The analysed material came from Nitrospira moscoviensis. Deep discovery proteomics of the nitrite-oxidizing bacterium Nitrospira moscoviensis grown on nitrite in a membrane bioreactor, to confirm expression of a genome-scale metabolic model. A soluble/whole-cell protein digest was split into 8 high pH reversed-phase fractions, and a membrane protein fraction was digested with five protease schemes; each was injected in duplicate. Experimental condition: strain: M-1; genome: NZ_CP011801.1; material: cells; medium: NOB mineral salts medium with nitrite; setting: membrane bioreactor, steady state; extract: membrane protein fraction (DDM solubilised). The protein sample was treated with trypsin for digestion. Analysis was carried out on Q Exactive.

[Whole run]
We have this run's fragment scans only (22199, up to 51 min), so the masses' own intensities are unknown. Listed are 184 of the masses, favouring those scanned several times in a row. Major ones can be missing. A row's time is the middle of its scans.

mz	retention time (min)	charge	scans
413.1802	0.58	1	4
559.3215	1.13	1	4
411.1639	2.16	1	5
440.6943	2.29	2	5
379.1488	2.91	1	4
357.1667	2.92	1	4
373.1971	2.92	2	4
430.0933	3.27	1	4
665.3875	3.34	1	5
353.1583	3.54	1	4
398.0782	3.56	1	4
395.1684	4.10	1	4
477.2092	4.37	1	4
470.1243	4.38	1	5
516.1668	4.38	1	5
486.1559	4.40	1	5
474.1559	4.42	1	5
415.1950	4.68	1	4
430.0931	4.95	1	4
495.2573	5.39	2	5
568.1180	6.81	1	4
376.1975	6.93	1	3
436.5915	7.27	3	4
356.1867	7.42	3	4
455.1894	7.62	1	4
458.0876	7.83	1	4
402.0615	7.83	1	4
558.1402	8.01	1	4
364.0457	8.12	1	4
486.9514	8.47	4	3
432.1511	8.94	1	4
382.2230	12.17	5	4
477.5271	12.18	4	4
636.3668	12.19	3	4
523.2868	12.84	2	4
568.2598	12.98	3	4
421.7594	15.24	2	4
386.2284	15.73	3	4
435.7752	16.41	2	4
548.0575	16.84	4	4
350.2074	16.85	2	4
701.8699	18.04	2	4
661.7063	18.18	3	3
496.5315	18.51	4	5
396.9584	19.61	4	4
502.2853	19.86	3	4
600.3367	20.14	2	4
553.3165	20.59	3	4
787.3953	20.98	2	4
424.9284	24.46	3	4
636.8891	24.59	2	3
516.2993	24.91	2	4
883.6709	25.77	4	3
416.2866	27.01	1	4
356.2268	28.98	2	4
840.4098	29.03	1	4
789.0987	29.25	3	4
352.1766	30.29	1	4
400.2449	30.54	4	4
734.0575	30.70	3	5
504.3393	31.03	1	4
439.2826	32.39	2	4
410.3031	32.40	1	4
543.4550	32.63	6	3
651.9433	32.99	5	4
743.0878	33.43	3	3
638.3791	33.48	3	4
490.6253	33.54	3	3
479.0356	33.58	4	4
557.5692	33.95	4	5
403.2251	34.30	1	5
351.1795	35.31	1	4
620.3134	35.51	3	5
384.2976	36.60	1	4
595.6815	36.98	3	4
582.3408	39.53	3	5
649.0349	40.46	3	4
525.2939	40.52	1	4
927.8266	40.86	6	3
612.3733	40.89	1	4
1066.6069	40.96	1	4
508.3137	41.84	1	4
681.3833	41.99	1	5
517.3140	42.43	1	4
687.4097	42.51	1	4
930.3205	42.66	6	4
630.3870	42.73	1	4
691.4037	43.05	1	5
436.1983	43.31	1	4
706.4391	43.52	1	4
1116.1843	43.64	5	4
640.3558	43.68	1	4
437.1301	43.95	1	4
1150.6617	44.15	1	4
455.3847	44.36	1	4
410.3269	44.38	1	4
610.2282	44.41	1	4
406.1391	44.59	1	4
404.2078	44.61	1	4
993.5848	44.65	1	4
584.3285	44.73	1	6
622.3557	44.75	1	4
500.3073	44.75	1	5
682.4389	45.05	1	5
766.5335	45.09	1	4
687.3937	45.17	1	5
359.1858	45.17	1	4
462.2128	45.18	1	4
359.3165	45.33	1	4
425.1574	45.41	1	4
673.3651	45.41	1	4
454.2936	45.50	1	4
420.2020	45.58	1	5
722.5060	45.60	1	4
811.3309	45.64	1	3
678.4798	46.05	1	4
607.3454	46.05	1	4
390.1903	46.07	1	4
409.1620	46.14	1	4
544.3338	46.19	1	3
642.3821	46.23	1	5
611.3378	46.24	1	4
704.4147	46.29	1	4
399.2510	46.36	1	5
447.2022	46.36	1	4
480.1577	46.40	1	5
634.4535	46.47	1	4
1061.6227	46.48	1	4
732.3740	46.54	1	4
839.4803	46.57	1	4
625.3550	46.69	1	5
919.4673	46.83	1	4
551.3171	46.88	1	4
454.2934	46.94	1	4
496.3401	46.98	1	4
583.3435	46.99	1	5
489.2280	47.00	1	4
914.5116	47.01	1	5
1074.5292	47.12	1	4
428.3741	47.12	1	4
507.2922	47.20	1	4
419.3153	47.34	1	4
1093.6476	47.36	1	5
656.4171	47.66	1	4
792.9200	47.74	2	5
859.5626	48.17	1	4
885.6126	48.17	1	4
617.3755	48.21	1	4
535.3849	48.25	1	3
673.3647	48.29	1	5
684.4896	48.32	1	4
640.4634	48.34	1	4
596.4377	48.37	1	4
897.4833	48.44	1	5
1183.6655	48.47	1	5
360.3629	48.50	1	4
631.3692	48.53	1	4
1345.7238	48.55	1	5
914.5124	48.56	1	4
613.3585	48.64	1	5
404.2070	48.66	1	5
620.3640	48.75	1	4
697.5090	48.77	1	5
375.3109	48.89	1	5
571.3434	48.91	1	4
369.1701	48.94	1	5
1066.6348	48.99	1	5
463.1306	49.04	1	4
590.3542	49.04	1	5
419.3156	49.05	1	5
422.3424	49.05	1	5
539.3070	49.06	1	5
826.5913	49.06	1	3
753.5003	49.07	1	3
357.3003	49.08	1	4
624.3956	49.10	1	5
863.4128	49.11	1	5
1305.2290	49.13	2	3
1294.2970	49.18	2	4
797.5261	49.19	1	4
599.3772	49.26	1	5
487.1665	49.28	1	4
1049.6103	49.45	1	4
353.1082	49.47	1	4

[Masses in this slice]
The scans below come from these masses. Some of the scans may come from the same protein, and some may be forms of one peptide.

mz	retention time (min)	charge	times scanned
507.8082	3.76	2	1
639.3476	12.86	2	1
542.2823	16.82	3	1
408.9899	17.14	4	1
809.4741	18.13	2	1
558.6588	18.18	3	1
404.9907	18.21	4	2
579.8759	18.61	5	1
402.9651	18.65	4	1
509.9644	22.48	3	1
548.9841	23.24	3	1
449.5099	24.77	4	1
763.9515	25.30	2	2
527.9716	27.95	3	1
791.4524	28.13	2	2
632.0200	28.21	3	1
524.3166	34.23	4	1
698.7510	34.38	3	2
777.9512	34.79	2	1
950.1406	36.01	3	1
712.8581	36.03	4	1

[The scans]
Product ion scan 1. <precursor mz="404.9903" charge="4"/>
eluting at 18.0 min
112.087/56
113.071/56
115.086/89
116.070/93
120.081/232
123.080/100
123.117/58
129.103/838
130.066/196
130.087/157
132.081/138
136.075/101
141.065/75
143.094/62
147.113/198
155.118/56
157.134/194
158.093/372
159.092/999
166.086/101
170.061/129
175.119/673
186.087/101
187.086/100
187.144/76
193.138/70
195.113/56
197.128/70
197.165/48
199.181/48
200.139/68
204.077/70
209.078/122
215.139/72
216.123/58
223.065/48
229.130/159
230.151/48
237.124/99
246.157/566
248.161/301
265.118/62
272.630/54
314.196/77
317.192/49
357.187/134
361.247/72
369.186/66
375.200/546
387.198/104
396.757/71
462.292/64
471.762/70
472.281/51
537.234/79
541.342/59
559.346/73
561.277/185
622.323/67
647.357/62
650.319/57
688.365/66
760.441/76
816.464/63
Plausible peptides: {"NAILDKKFGAPTITK": "probable, 90%"}
From: Chaperonin GroEL (groEL, A0A0K2G9S5)
Interpreted peaks:
  129.103 y1-H2O
  158.093 a2
  248.161 y2
  120.081 imm(F)
  147.113 y1
  130.087 y1-NH3
  186.087 b2
  116.070 y2-NH3²⁺
  559.346 y5
  361.247 y3
  462.292 y4
  816.464 y8-H2O
  230.151 y2-H2O

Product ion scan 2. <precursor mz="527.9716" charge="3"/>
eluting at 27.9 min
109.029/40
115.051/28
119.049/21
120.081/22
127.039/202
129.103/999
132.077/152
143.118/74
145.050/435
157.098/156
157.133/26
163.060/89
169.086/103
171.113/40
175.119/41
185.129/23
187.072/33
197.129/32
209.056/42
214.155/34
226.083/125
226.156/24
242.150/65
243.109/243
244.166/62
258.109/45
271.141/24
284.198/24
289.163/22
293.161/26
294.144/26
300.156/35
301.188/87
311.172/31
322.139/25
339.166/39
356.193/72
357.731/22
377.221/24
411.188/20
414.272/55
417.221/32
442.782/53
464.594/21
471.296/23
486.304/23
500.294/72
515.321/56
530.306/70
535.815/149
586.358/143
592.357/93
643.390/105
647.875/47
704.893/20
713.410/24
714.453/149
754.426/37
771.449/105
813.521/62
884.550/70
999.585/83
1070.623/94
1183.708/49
Plausible peptides: {"GVNQLADAVKATLGPK": "secure, 99%"}
From: Chaperonin GroEL (groEL, A0A0K2G9S5)
Interpreted peaks:
  129.103 a2
  243.109 int NQ
  157.098 b2
  714.453 y7
  535.815 y11²⁺
  586.358 y6
  1070.623 y11
  592.357 y12²⁺
  301.188 y3
  999.585 y10
  143.118 int AV-CO
  356.193 int NQL
  500.294 y10²⁺
  884.550 y9
  242.150 int QL
  813.521 y8
  244.166 y2
  515.321 y5
  414.272 y4
  442.782 y9²⁺
  1183.708 y12
  647.875 y13-NH3²⁺
  258.109 int ADA
  171.113 int AV
  754.426 y15-NH3²⁺
  300.156 int LAD
  214.155 int QL-CO
  187.072 int AD
  157.133 int LA-CO
  271.141 b3
  713.410 y14²⁺
  226.156 y2-H2O
  185.129 int LA
  357.731 y7²⁺
  704.893 y14-NH3²⁺

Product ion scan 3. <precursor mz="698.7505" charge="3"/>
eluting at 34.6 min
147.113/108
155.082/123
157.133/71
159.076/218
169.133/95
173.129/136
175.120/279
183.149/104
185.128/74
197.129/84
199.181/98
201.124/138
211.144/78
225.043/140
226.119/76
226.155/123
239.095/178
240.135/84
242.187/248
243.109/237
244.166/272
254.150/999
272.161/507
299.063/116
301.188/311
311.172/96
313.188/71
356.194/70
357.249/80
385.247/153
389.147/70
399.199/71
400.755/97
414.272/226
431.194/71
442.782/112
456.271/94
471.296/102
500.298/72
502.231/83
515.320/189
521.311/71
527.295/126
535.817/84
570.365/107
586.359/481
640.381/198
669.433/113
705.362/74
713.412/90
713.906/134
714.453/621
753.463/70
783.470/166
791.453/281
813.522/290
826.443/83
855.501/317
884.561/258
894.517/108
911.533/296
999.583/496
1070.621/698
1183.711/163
Against scan 2, this peptide measures about 512.34 Da heavier. The peaks in common include that scan's y9, y9²⁺, y10, y10²⁺, y11, y11²⁺, y12 and y14²⁺. Moved by the same mass: that scan's b2 to 669.433 (b7 here), b3 to 783.470 (b8 here).
Plausible peptides: {"ASILKGVNQLADAVKATLGPK": "secure, 99%"}
From: Chaperonin GroEL (groEL, A0A0K2G9S5)
Interpreted peaks:
  254.150 b3-H2O
  1070.621 y11
  714.453 y7
  272.161 b3
  999.583 y10
  586.359 y6
  855.501 y17²⁺
  301.188 y3
  911.533 b9
  813.522 y8
  791.453 y16²⁺
  244.166 y2
  884.561 y9
  242.187 int LK
  243.109 int NQ
  414.272 y4
  159.076 b2
  515.320 y5
  783.470 b8
  1183.711 y12
  385.247 b4
  201.124 int SI
  173.129 int SI-CO
  527.295 y11-NH3²⁺
  226.155 y2-H2O
  155.082 int GP
  669.433 b7
  442.782 y9²⁺
  894.517 b9-NH3
  147.113 y1
  570.365 b6
  456.271 b9²⁺
  713.412 y14²⁺
  535.817 y11²⁺
  357.249 a4
  185.128 int LA
  500.298 y10²⁺
  313.188 int QLA
  157.133 int LA-CO
  399.199 int GVNQ
  356.194 int NQL

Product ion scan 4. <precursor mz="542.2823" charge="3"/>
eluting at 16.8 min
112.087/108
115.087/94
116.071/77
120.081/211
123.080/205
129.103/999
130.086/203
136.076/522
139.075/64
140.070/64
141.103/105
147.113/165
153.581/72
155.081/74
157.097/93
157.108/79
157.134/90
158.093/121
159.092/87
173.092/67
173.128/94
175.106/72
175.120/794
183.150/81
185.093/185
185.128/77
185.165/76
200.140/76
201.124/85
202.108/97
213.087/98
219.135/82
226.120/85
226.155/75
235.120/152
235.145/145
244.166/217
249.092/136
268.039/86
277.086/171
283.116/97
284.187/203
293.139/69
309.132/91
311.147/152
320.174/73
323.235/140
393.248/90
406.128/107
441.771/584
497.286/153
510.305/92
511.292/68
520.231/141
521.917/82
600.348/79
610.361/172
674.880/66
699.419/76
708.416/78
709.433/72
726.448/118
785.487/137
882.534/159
Plausible peptides: {"M[Oxidation]EESIHPPMIIRR": "secure, 99%"}
From: Putative Tn7-like transposition protein C (NITMOv2_0118, A0A0K2G6J0)
Interpreted peaks:
  175.120 y1
  441.771 y7²⁺
  610.361 y10²⁺
  277.086 b2
  882.534 y7
  785.487 y6
  249.092 a2
  158.093 y1-NH3
  112.087 imm(R-NH3)
  406.128 b3
  213.087 b2-CH4SO
  510.305 y8²⁺
  393.248 y6²⁺
  157.108 y1-H2O
  674.880 y11²⁺

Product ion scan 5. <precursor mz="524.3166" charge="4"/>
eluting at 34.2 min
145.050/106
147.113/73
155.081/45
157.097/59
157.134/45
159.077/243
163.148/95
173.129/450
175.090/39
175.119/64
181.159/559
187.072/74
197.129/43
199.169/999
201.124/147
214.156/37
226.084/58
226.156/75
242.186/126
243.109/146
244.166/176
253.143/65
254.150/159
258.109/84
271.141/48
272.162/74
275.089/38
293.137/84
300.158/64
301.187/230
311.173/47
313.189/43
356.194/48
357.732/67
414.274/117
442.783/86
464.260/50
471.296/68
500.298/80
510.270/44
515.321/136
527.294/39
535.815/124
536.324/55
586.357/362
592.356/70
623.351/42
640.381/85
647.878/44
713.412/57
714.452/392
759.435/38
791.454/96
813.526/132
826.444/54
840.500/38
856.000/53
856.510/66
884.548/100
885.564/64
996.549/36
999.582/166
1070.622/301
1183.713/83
The same neutral mass as scan 3, in a different charge state and at about the same time. Shared peaks include that scan's y9²⁺, y10, y10²⁺, y11, y11²⁺, y12, y14²⁺ and y16²⁺.
Plausible peptides: {"ASILKGVNQLADAVKATLGPK": "secure, 99%"}
From: Chaperonin GroEL (groEL, A0A0K2G9S5)
Interpreted peaks:
  173.129 int SI-CO
  714.452 y7
  586.357 y6
  1070.622 y11
  159.077 b2
  301.187 y3
  244.166 y2
  999.582 y10
  254.150 b3-H2O
  201.124 int SI
  243.109 int NQ
  515.321 y5
  813.526 y8
  242.186 int LK
  535.815 y11²⁺
  414.274 y4
  884.548 y9
  791.454 y16²⁺
  442.783 y9²⁺
  258.109 int ADA
  1183.713 y12
  500.298 y10²⁺
  226.156 y2-H2O
  272.162 b3
  187.072 int AD
  147.113 y1
  592.356 y12²⁺
  357.732 y7²⁺
  300.158 int LAD
  157.097 int GV
  713.412 y14²⁺
  356.194 int NQL
  271.141 int GVN
  155.081 int GP
  647.878 y13-NH3²⁺
  313.189 int QLA
  527.294 y11-NH3²⁺

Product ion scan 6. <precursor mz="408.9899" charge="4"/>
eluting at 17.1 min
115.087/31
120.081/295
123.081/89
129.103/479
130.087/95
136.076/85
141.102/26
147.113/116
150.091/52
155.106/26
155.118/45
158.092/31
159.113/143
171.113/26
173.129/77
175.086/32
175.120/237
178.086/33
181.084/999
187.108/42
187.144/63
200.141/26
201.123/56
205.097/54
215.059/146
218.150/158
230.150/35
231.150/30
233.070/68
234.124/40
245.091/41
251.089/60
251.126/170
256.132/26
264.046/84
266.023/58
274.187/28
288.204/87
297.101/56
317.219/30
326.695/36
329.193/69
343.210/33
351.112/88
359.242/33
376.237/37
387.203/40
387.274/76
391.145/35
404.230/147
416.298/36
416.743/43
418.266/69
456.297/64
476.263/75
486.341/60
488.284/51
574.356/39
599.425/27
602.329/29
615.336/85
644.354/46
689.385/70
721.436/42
Plausible peptides: {"KFGAPTITKDGVTVAK": "secure, 99%"}
From: Chaperonin GroEL (groEL, A0A0K2G9S5)
Interpreted peaks:
  129.103 y1-H2O
  120.081 imm(F)
  218.150 y2
  404.230 b4
  159.113 y3²⁺
  147.113 y1
  130.087 y1-NH3
  689.385 y7
  418.266 y4
  201.123 y2-NH3
  387.203 b4-NH3
  574.356 y6
  376.237 a4
  158.092 b3-H2O²⁺
  317.219 y3
  602.329 b6
  200.141 y2-H2O

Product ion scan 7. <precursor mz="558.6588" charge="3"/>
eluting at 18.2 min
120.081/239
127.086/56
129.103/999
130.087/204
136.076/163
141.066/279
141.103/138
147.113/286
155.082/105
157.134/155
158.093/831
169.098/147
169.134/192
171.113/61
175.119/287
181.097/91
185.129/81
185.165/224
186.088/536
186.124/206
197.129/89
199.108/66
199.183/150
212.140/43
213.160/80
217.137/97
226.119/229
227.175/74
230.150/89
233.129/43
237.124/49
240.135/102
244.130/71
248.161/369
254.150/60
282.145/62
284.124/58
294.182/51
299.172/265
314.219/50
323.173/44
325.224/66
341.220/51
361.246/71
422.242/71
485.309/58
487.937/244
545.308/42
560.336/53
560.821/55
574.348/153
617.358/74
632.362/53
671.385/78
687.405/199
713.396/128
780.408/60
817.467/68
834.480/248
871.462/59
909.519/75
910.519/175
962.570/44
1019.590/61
Plausible peptides: {"NAILDKK[Carbamidomethyl]FGAPTITK": "outside chance, 35%", "NAILDK[Carbamidomethyl]KFGAPTITK": "outside chance, 35%"}
These differ only in where the modification sits.
From: Chaperonin GroEL (groEL, A0A0K2G9S5), if the peptide is right
Interpreted peaks for the first candidate:
  129.103 y1-H2O
  158.093 a2
  186.088 b2
  248.161 y2
  147.113 y1
  299.172 b3
  834.480 y8
  120.081 imm(F)
  226.119 int GAP
  130.087 y1-NH3
  687.405 y7
  574.348 y10²⁺
  230.150 y2-H2O
  361.246 y3
  282.145 b3-NH3
  1019.590 y9

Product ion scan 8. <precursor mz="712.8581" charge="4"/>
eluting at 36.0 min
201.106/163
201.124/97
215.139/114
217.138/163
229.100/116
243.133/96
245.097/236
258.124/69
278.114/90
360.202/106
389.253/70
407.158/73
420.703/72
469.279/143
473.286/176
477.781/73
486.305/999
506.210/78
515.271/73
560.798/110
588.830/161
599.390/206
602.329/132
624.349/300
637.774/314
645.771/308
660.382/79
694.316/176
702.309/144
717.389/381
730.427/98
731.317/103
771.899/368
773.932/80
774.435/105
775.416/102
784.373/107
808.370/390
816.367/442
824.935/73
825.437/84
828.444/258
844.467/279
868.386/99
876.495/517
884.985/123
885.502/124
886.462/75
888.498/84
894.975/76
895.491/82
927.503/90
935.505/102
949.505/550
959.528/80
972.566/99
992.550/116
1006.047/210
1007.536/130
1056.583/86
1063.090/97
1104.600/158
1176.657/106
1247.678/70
Plausible peptides: {"GRWEM[Oxidation]AHYQDLLDIPMYNIPTIR": "uncertain, 55%", "GRWEMAHYQDLLDIPM[Oxidation]YNIPTIR": "outside chance, 35%"}
These differ only in where the modification sits.
From: Putative Tn7-like transposition protein C (NITMOv2_0118, A0A0K2G6J0)
Interpreted peaks for the first candidate:
  486.305 y4
  876.495 y7
  816.367 b13²⁺
  645.771 b10²⁺
  828.444 y14-H2O²⁺
  599.390 y5
  1104.600 y9
  702.309 b11²⁺
  469.279 y4-NH3
  1007.536 y8
  506.210 int PMYN
  407.158 int YQD
  389.253 y3

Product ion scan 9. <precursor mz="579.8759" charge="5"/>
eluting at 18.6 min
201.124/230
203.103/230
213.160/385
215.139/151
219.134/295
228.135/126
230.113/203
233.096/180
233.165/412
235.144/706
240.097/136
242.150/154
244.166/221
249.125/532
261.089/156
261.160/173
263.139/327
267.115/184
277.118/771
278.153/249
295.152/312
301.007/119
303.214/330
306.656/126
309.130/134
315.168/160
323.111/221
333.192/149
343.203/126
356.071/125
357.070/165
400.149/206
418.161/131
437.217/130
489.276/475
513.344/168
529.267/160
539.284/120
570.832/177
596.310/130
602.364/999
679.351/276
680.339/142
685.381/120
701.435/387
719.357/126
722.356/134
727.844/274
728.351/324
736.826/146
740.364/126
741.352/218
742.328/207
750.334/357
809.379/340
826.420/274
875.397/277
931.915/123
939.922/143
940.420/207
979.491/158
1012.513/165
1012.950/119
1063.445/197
Plausible peptides: {"LVDSNTQIFEMYGSHGHGKDSGKEMK": "probable, 90%"}
From: DUF1579 domain-containing protein (NITMOv2_0449, A0A0K2G7H0)
Interpreted peaks:
  213.160 b2
  809.379 y15²⁺
  728.351 y14²⁺ 13C
  679.351 y6
  727.844 y14²⁺
  278.153 y2
  741.352 b7-NH3
  529.267 b5
  979.491 y9
  740.364 b7-H2O
  1012.950 y18²⁺

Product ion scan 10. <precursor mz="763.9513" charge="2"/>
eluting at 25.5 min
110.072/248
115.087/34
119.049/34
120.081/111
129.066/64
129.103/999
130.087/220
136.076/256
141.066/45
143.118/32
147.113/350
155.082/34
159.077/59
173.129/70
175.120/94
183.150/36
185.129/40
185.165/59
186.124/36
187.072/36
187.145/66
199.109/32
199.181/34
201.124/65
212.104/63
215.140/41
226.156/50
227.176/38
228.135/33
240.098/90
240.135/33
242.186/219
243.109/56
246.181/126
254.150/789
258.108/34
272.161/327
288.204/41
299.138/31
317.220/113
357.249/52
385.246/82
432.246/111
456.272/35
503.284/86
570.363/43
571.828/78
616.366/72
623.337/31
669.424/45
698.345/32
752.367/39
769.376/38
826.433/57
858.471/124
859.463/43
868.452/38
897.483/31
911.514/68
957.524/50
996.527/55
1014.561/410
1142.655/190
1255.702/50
Relative to scan 3, the neutral mass is about 567.34 Da lighter. Shared peaks include scan 3's b2, b3, b4, b6, b7, b9²⁺ and y1. Shifted by that mass: scan 3's y8 to 246.181 (y2 here), y9 to 317.220 (y3 here), y10 to 432.246 (y4 here), y11 to 503.284 (y5 here), y12 to 616.366 (y6 here).
Plausible peptides: {"ASILKGVNQLADAVK": "secure, 99%"}
From: Chaperonin GroEL (groEL, A0A0K2G9S5)
Interpreted peaks:
  129.103 y1-H2O
  254.150 b3-H2O
  1014.561 y10
  147.113 y1
  272.161 b3
  130.087 y1-NH3
  242.186 int LK
  1142.655 y11
  246.181 y2
  858.471 y8
  317.220 y3
  432.246 y4
  503.284 y5
  385.246 b4
  571.828 y11²⁺
  616.366 y6
  173.129 int SI-CO
  201.124 int SI
  159.077 b2
  243.109 int NQ
  357.249 a4
  669.424 b7
  141.066 b2-H2O
  570.363 b6
  185.129 int LA
  227.176 int IL
  186.124 int KG
  187.072 int AD
  456.272 b9²⁺
  258.108 int ADA
  199.181 int IL-CO

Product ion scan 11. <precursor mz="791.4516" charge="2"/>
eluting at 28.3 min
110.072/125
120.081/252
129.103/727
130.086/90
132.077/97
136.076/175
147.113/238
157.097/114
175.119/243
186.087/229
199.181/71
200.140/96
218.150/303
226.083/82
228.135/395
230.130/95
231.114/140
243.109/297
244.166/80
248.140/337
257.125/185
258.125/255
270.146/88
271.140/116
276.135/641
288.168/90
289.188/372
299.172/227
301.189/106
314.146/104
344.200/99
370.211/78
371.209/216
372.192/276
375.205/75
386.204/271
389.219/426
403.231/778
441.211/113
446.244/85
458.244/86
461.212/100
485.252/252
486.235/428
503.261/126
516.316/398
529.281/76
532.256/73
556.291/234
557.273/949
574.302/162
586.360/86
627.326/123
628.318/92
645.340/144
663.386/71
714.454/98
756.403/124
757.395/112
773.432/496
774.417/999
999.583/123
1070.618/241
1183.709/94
Same neutral mass as scan 2, in a different charge state and at about the same time. Recurring here: scan 2's b3, y2, y3, y6, y7, y10, y11 and y12.
Plausible peptides: {"GVNQLADAVKATLGPK": "probable, 90%"}
From: Chaperonin GroEL (groEL, A0A0K2G9S5)
Interpreted peaks:
  129.103 a2
  1070.618 y11
  147.113 y1
  999.583 y10
  271.140 b3
  157.097 b2
  301.189 y3
  714.454 y7
  1183.709 y12
  130.086 y1-NH3
  586.360 y6
  244.166 y2

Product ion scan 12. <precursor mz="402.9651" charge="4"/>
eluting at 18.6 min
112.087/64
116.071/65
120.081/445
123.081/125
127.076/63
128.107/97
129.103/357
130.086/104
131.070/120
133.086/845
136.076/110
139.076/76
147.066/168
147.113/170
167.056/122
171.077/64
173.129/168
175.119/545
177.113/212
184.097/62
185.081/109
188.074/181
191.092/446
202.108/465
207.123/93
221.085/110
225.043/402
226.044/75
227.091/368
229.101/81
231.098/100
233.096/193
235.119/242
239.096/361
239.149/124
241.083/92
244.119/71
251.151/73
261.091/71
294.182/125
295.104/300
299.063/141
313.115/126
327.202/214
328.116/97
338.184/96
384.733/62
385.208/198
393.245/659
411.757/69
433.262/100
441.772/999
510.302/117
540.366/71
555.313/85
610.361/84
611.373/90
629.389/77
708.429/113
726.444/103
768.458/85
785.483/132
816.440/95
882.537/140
Against scan 4, this peptide measures about 15.99 Da lighter. The peaks in common include scan 4's y1, y6, y6²⁺, y7, y7²⁺, y8²⁺ and y10²⁺. Moved by the same mass: that scan's b2 to 261.091.
Plausible peptides: {"MEESIHPPMIIRR": "secure, 99%"}
From: Putative Tn7-like transposition protein C (NITMOv2_0118, A0A0K2G6J0)
Interpreted peaks:
  441.772 y7²⁺
  393.245 y6²⁺
  175.119 y1
  233.096 a2
  882.537 y7
  785.483 y6
  510.302 y8²⁺
  708.429 int PPMIIR
  433.262 y7-NH3²⁺
  338.184 int SIH
  611.373 int PMIIR
  768.458 y6-NH3
  610.361 y10²⁺
  540.366 y4-NH3
  261.091 b2
  112.087 imm(R-NH3)
  384.733 y6-NH3²⁺

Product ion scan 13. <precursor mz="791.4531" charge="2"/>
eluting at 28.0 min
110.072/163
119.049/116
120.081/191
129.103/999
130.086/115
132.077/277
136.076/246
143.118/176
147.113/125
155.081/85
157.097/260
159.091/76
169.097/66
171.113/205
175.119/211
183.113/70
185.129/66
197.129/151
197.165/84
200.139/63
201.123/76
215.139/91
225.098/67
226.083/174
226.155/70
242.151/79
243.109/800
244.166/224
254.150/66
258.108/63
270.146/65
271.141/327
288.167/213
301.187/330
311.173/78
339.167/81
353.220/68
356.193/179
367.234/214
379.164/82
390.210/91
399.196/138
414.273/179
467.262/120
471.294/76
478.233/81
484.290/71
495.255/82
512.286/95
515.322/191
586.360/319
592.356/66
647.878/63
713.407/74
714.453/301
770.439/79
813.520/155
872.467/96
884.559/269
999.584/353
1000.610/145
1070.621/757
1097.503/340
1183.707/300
Same neutral mass as scan 2, in a different charge state and at about the same time. The peaks in common include that scan's y7, y8, y9, y10, y11, y12, y12²⁺ and y14²⁺.
Plausible peptides: {"GVNQLADAVKATLGPK": "secure, 99%"}
From: Chaperonin GroEL (groEL, A0A0K2G9S5)
Interpreted peaks:
  129.103 a2
  243.109 int NQ
  1070.621 y11
  999.584 y10
  301.187 y3
  271.141 b3
  586.360 y6
  714.453 y7
  1183.707 y12
  884.559 y9
  157.097 b2
  244.166 y2
  171.113 int AV
  515.322 y5
  356.193 int NQL
  414.273 y4
  143.118 int AV-CO
  813.520 y8
  197.129 int TL-H2O
  399.196 b4
  147.113 y1
  130.086 y1-NH3
  512.286 b5
  215.139 int TL
  155.081 int GP
  495.255 b5-NH3
  242.151 int QL
  713.407 y14²⁺
  484.290 a5
  226.155 y2-H2O
  185.129 int LA
  592.356 y12²⁺
  200.139 int KA
  258.108 int ADA
  647.878 y13-NH3²⁺

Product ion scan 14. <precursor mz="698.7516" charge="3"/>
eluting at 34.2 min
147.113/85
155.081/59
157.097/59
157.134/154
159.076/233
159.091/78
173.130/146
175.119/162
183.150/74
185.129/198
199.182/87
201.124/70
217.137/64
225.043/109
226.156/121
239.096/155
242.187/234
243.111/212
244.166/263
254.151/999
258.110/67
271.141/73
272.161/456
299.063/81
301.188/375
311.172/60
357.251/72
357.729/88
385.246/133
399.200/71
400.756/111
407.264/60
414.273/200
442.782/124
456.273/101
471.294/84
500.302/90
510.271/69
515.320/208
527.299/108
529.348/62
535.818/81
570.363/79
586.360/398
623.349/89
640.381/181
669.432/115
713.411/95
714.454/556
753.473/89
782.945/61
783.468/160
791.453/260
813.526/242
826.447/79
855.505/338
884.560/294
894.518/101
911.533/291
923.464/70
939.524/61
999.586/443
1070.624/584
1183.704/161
The same precursor as scan 3 and at about the same time. Recurring here: that scan's y10, y10²⁺, y11, y11²⁺, y12, y14²⁺, y16²⁺ and y17²⁺.
Plausible peptides: {"ASILKGVNQLADAVKATLGPK": "secure, 99%"}
From: Chaperonin GroEL (groEL, A0A0K2G9S5)
Interpreted peaks:
  254.151 b3-H2O
  1070.624 y11
  714.454 y7
  272.161 b3
  999.586 y10
  586.360 y6
  301.188 y3
  855.505 y17²⁺
  884.560 y9
  911.533 b9
  244.166 y2
  791.453 y16²⁺
  813.526 y8
  242.187 int LK
  159.076 b2
  243.111 int NQ
  515.320 y5
  414.273 y4
  185.129 int LA
  1183.704 y12
  783.468 b8
  157.134 int LA-CO
  173.130 int SI-CO
  385.246 b4
  442.782 y9²⁺
  226.156 y2-H2O
  669.432 b7
  527.299 y11-NH3²⁺
  456.273 b9²⁺
  713.411 y14²⁺
  500.302 y10²⁺
  357.729 y7²⁺
  147.113 y1
  535.818 y11²⁺
  570.363 b6
  271.141 int GVN
  357.251 a4
  399.200 int GVNQ
  201.124 int SI
  258.110 int ADA
  782.945 y16-NH3²⁺
  407.264 y8²⁺
  155.081 int GP
  157.097 int GV

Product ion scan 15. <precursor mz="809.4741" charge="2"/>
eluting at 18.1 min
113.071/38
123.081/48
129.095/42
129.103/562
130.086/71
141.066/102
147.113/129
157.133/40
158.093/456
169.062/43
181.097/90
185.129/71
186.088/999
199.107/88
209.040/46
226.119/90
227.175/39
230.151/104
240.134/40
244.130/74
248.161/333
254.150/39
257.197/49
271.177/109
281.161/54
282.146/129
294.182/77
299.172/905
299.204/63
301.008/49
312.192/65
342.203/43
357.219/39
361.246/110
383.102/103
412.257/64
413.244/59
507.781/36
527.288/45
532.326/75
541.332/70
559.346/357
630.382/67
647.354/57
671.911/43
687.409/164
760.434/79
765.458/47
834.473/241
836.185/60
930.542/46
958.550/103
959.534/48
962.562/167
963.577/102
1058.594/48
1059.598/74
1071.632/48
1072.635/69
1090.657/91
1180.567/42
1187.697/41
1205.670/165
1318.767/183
Plausible peptides: {"NAILDKKFGAPTITK with an M+1 precursor": "secure, 99%"}
From: Chaperonin GroEL (groEL, A0A0K2G9S5)
Interpreted peaks:
  186.088 b2
  299.172 b3
  129.103 y1-H2O
  158.093 a2
  559.346 y5
  248.161 y2
  834.473 y8
  1318.767 y12
  962.562 y9
  687.409 y7
  147.113 y1
  282.146 b3-NH3
  361.246 y3
  271.177 a3
  230.151 y2-H2O
  1090.657 y10
  226.119 int GAP
  181.097 int PT-H2O
  199.107 int PT
  294.182 int PTI-H2O
  1059.598 b10 13C
  244.130 int DK
  185.129 int AI
  130.086 y1-NH3
  541.332 y5-H2O
  1072.635 y10-H2O
  630.382 y6
  312.192 int PTI
  412.257 b4
  281.161 b3-H2O
  257.197 int KK
  1058.594 b10
  765.458 b7-H2O
  930.542 b8
  527.288 b5
  169.062 b2-NH3
  342.203 int ILD
  1187.697 y11-H2O
  157.133 int AI-CO
  227.175 int IL

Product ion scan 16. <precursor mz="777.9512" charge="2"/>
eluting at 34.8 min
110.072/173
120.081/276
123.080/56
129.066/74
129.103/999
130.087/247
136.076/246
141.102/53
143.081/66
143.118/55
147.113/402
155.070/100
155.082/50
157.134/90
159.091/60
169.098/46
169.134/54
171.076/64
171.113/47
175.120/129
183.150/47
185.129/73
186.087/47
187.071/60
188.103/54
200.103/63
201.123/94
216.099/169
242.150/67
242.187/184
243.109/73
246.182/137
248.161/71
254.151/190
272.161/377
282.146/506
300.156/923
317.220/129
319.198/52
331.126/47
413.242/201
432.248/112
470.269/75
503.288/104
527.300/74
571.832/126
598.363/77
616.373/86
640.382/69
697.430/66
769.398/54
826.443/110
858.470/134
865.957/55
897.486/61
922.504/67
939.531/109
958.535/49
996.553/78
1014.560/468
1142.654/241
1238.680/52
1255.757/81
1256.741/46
Relative to scan 10, this peptide measures about 28.00 Da heavier. Shared peaks include that scan's y3, y4, y5, y6, y8, y10, y11 and y11²⁺. Shifted by that mass: scan 10's b2 to 187.071, b3 to 300.156, b4 to 413.242, b6 to 598.363, b7 to 697.430.
Plausible peptides: {"[Formyl]-ASILKGVNQLADAVK": "probable, 85%"}
From: Chaperonin GroEL (groEL, A0A0K2G9S5)
Interpreted peaks:
  129.103 y1-H2O
  300.156 b3
  282.146 b3-H2O
  1014.560 y10
  147.113 y1
  272.161 a3
  130.087 y1-NH3
  1142.654 y11
  413.242 b4
  242.187 int LK
  246.182 y2
  858.470 y8
  317.220 y3
  571.832 y11²⁺
  432.248 y4
  939.531 b9
  503.288 y5
  201.123 int SI
  157.134 int LA-CO
  616.373 y6
  1255.757 y12
  996.553 y10-H2O
  598.363 b6
  470.269 b9²⁺
  243.109 int NQ
  185.129 int LA
  922.504 b9-NH3
  242.150 int QL
  697.430 b7
  187.071 b2
  143.118 int AV-CO
  1238.680 b12
  171.113 int AV

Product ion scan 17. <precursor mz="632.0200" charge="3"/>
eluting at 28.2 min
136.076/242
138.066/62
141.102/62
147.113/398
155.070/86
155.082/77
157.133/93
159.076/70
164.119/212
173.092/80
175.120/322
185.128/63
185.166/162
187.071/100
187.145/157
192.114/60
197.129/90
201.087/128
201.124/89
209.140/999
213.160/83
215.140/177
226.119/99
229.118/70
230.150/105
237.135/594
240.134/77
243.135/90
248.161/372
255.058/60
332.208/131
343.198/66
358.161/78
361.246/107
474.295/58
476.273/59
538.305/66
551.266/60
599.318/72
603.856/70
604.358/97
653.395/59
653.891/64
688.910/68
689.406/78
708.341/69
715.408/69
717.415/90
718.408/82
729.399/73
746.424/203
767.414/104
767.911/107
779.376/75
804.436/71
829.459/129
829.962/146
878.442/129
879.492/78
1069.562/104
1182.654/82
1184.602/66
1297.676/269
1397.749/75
Plausible peptides: {"HVLDALRGNVTLEDLTK": "secure, 99%"}
From: Putative Tn7-like transposition protein C (NITMOv2_0118, A0A0K2G6J0)
Interpreted peaks:
  209.140 a2
  237.135 b2
  147.113 y1
  248.161 y2
  829.962 y15²⁺ 13C
  332.208 b3-H2O
  829.459 y15²⁺
  361.246 y3
  767.911 b14²⁺ 13C
  230.150 y2-H2O
  767.414 b14²⁺
  358.161 int LED
  715.408 y13²⁺
  538.305 b10²⁺
  476.273 y4

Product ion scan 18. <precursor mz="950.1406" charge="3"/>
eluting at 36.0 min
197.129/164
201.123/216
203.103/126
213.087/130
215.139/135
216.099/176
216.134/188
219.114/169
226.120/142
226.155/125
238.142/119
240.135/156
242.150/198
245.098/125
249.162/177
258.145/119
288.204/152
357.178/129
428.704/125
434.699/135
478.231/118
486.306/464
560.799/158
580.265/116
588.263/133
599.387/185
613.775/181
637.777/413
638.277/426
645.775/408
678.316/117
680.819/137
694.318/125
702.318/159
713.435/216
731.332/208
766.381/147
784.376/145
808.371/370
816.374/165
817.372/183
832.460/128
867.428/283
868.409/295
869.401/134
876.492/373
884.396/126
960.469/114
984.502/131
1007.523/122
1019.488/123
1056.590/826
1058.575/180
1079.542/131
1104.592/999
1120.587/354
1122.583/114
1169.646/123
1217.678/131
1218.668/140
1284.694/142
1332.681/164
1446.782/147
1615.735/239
Plausible peptides: {"GRWEMAHYQDLLDIPM[Oxidation]YNIPTIR": "secure, 98%"}
From: Putative Tn7-like transposition protein C (NITMOv2_0118, A0A0K2G6J0)
Interpreted peaks:
  1056.590 y9-CH4SO
  486.306 y4
  638.277 b10²⁺ 13C
  637.777 b10²⁺
  876.492 y7
  808.371 b13²⁺
  1120.587 y9
  1615.735 b13
  713.435 y6
  731.332 b6
  599.387 y5
  560.799 y9²⁺
  288.204 y2
  1284.694 y11-CH4SO
  434.699 b7²⁺
  357.178 int QDL
  694.318 b11²⁺
  580.265 b9²⁺

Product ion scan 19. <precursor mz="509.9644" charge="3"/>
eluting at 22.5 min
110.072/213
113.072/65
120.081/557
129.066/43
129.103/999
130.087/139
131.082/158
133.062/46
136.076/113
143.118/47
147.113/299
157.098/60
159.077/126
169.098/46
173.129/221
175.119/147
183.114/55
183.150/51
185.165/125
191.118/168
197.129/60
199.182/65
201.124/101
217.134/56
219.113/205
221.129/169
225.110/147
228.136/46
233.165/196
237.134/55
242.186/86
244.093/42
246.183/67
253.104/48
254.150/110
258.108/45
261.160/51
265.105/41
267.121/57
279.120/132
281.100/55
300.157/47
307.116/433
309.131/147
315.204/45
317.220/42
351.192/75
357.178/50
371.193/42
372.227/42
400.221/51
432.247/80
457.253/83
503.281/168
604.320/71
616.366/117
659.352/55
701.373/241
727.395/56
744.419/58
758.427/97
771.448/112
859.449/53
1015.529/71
Compared with scan 10, the neutral mass is about 0.98 Da heavier. Shared peaks include scan 10's b2, y1, y2, y3, y4, y5 and y6. Moved by the same mass: that scan's y8 to 859.449, y10 to 1015.529.
Plausible peptides: {"ASILKGVN[Deamidated]QLADAVK": "probable, 95%"}
From: Chaperonin GroEL (groEL, A0A0K2G9S5)
Interpreted peaks:
  129.103 y1-H2O
  147.113 y1
  503.281 y5
  131.082 a2
  130.087 y1-NH3
  159.077 b2
  616.366 y6
  254.150 b3-H2O
  432.247 y4
  1015.529 y10
  246.183 y2
  744.419 y7
  727.395 y7-NH3
  859.449 y8
  317.220 y3

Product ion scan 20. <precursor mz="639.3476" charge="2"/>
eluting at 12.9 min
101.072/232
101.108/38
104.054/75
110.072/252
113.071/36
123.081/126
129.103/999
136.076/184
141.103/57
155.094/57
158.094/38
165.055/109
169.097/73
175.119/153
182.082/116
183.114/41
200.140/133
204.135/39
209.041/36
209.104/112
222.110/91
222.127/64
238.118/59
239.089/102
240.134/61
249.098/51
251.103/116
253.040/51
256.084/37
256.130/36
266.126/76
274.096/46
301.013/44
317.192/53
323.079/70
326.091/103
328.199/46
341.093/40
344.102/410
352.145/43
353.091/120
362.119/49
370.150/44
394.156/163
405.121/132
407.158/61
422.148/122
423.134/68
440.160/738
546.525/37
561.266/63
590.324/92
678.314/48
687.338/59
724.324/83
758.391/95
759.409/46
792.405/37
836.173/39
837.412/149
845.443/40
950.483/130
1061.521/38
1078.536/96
Plausible peptides: {"AKQLLYS[Formyl]EAAR": "probable, 85%"}
From: Chaperonin GroEL (groEL, A0A0K2G9S5)
Interpreted peaks:
  101.072 imm(Q)
  136.076 imm(Y)
  175.119 y1
  837.412 y7
  200.140 b2
  950.483 y8
  1078.536 y9
  724.324 y6
  561.266 y5
  317.192 y3
  328.199 b3
  183.114 b2-NH3
  1061.521 y9-NH3
  158.094 y1-NH3
  101.108 imm(K)

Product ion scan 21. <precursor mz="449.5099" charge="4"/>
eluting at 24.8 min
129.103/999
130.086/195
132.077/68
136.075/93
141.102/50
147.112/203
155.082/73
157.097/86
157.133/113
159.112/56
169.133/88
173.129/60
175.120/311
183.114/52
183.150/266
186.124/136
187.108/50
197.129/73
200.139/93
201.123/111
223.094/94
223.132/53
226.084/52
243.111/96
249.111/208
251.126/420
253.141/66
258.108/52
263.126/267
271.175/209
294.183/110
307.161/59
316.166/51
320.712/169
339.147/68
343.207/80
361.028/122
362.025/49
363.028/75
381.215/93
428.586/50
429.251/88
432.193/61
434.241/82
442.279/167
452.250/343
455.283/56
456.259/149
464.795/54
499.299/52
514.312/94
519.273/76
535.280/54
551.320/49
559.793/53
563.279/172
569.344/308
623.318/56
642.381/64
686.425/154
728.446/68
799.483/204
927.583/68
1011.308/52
Against scan 2, this peptide measures about 213.12 Da heavier. The peaks in common include scan 2's b2. Shifted by that mass, divided by the ion's charge: scan 2's y3 to 514.312 (y5 here), y5 to 728.446 (y7 here), y6 to 799.483 (y8 here), y7 to 927.583 (y9 here), y11²⁺ to 642.381 (y13²⁺ here).
Plausible peptides: {"GVNQLADAVKATLGPKGR": "favoured, 80%"}
From: Chaperonin GroEL (groEL, A0A0K2G9S5), if the peptide is right
Interpreted peaks:
  129.103 a2
  175.120 y1
  799.483 y8
  514.312 y5
  157.097 b2
  343.207 y3-NH3
  728.446 y7
  927.583 y9
  642.381 y13²⁺
  455.283 y9-H2O²⁺
  258.108 int ADA
  428.586 y13³⁺

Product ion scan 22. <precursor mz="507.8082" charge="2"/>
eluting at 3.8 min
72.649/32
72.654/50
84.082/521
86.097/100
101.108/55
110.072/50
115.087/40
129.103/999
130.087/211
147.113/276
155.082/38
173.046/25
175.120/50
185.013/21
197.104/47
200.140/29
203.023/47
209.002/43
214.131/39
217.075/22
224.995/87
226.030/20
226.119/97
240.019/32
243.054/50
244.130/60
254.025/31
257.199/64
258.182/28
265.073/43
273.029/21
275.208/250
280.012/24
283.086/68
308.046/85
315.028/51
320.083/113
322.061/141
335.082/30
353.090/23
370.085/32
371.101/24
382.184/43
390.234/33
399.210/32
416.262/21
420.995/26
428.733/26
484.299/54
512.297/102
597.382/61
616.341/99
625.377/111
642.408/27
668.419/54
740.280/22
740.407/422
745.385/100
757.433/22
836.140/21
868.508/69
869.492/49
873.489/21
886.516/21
Plausible peptides: {"GRNAILDKK": "secure, 99%"}
From: Chaperonin GroEL (groEL, A0A0K2G9S5)
Interpreted peaks:
  129.103 y1-H2O
  84.082 imm(K-NH3)
  740.407 b7
  147.113 y1
  275.208 y2
  130.087 y1-NH3
  625.377 b6
  512.297 b5
  86.097 imm(L/I)
  868.508 b8
  257.199 y2-H2O
  597.382 a6
  101.108 imm(K)
  484.299 a5
  197.104 b2-NH3
  382.184 b4-NH3
  214.131 b2
  390.234 y3
  399.210 b4
  258.182 y2-NH3

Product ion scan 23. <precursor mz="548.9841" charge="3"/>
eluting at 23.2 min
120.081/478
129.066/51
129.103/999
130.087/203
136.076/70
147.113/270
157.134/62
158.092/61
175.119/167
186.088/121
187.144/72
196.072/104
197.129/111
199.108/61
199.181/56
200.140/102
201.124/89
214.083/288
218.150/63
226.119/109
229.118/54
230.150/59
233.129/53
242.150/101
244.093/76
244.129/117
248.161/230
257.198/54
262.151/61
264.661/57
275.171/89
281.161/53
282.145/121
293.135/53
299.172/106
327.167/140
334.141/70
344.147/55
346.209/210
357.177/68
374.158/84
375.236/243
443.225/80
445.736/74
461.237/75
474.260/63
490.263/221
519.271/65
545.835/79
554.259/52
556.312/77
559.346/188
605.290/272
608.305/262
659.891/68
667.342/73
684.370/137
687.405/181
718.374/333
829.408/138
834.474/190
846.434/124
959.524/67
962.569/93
Against scan 1, this peptide measures about 28.00 Da heavier. The peaks in common include scan 1's y1, y2 and y5. Shifted by that mass: scan 1's b2 to 214.083.
Plausible peptides: {"[Formyl]-NAILDKKFGAPTITK": "probable, 85%"}
From: Chaperonin GroEL (groEL, A0A0K2G9S5)
Interpreted peaks:
  129.103 y1-H2O
  120.081 imm(F)
  214.083 b2
  147.113 y1
  248.161 y2
  130.087 y1-NH3
  834.474 y8
  559.346 y5
  687.405 y7
  327.167 b3
  186.088 a2
  226.119 int GAP
  299.172 a3
  196.072 b2-H2O
  962.569 y9
  545.835 y10²⁺
  659.891 y12²⁺
  230.150 y2-H2O

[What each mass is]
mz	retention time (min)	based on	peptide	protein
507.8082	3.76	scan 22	GRNAILDKK	groEL
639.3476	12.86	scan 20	AKQLLYS[Formyl]EAAR	groEL
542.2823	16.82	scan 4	M[Oxidation]EESIHPPMIIRR	Putative Tn7-like transposition protein C (A0A0K2G6J0)
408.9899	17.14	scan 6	KFGAPTITKDGVTVAK	groEL
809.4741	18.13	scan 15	NAILDKKFGAPTITK with an M+1 precursor	groEL
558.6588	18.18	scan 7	NAILDKK[Carbamidomethyl]FGAPTITK (only a guess)	groEL, if the peptide is right
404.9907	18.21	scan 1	NAILDKKFGAPTITK	groEL
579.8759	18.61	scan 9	LVDSNTQIFEMYGSHGHGKDSGKEMK	DUF1579 domain-containing protein (A0A0K2G7H0)
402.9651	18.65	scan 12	MEESIHPPMIIRR	Putative Tn7-like transposition protein C (A0A0K2G6J0)
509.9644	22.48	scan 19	ASILKGVN[Deamidated]QLADAVK	groEL
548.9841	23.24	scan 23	[Formyl]-NAILDKKFGAPTITK	groEL
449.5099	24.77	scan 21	GVNQLADAVKATLGPKGR (uncertain)	groEL, if the peptide is right
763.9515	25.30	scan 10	ASILKGVNQLADAVK	groEL
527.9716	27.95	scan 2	GVNQLADAVKATLGPK	groEL
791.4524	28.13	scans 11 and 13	GVNQLADAVKATLGPK	groEL
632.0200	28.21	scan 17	HVLDALRGNVTLEDLTK	Putative Tn7-like transposition protein C (A0A0K2G6J0)
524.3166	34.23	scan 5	ASILKGVNQLADAVKATLGPK	groEL
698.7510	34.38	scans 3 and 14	ASILKGVNQLADAVKATLGPK	groEL
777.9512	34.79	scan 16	[Formyl]-ASILKGVNQLADAVK	groEL
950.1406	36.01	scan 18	GRWEMAHYQDLLDIPM[Oxidation]YNIPTIR	Putative Tn7-like transposition protein C (A0A0K2G6J0)
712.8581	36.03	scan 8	GRWEM[Oxidation]AHYQDLLDIPMYNIPTIR (site uncertain)	Putative Tn7-like transposition protein C (A0A0K2G6J0)

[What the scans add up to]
- Scans 1, 2, 3, 5, 6, 10, 11, 13, 14, 15, 16, 19, 20, 22 and 23: 7 peptides of Chaperonin GroEL (groEL, A0A0K2G9S5). These scans cover residues 2-57 of its 545 residues. Scans 7 and 21 may belong here too.
- Scans 4, 8, 12, 17 and 18: 3 peptides of Putative Tn7-like transposition protein C (NITMOv2_0118, A0A0K2G6J0). These scans cover residues 1-36 and 394-410 of its 530 residues.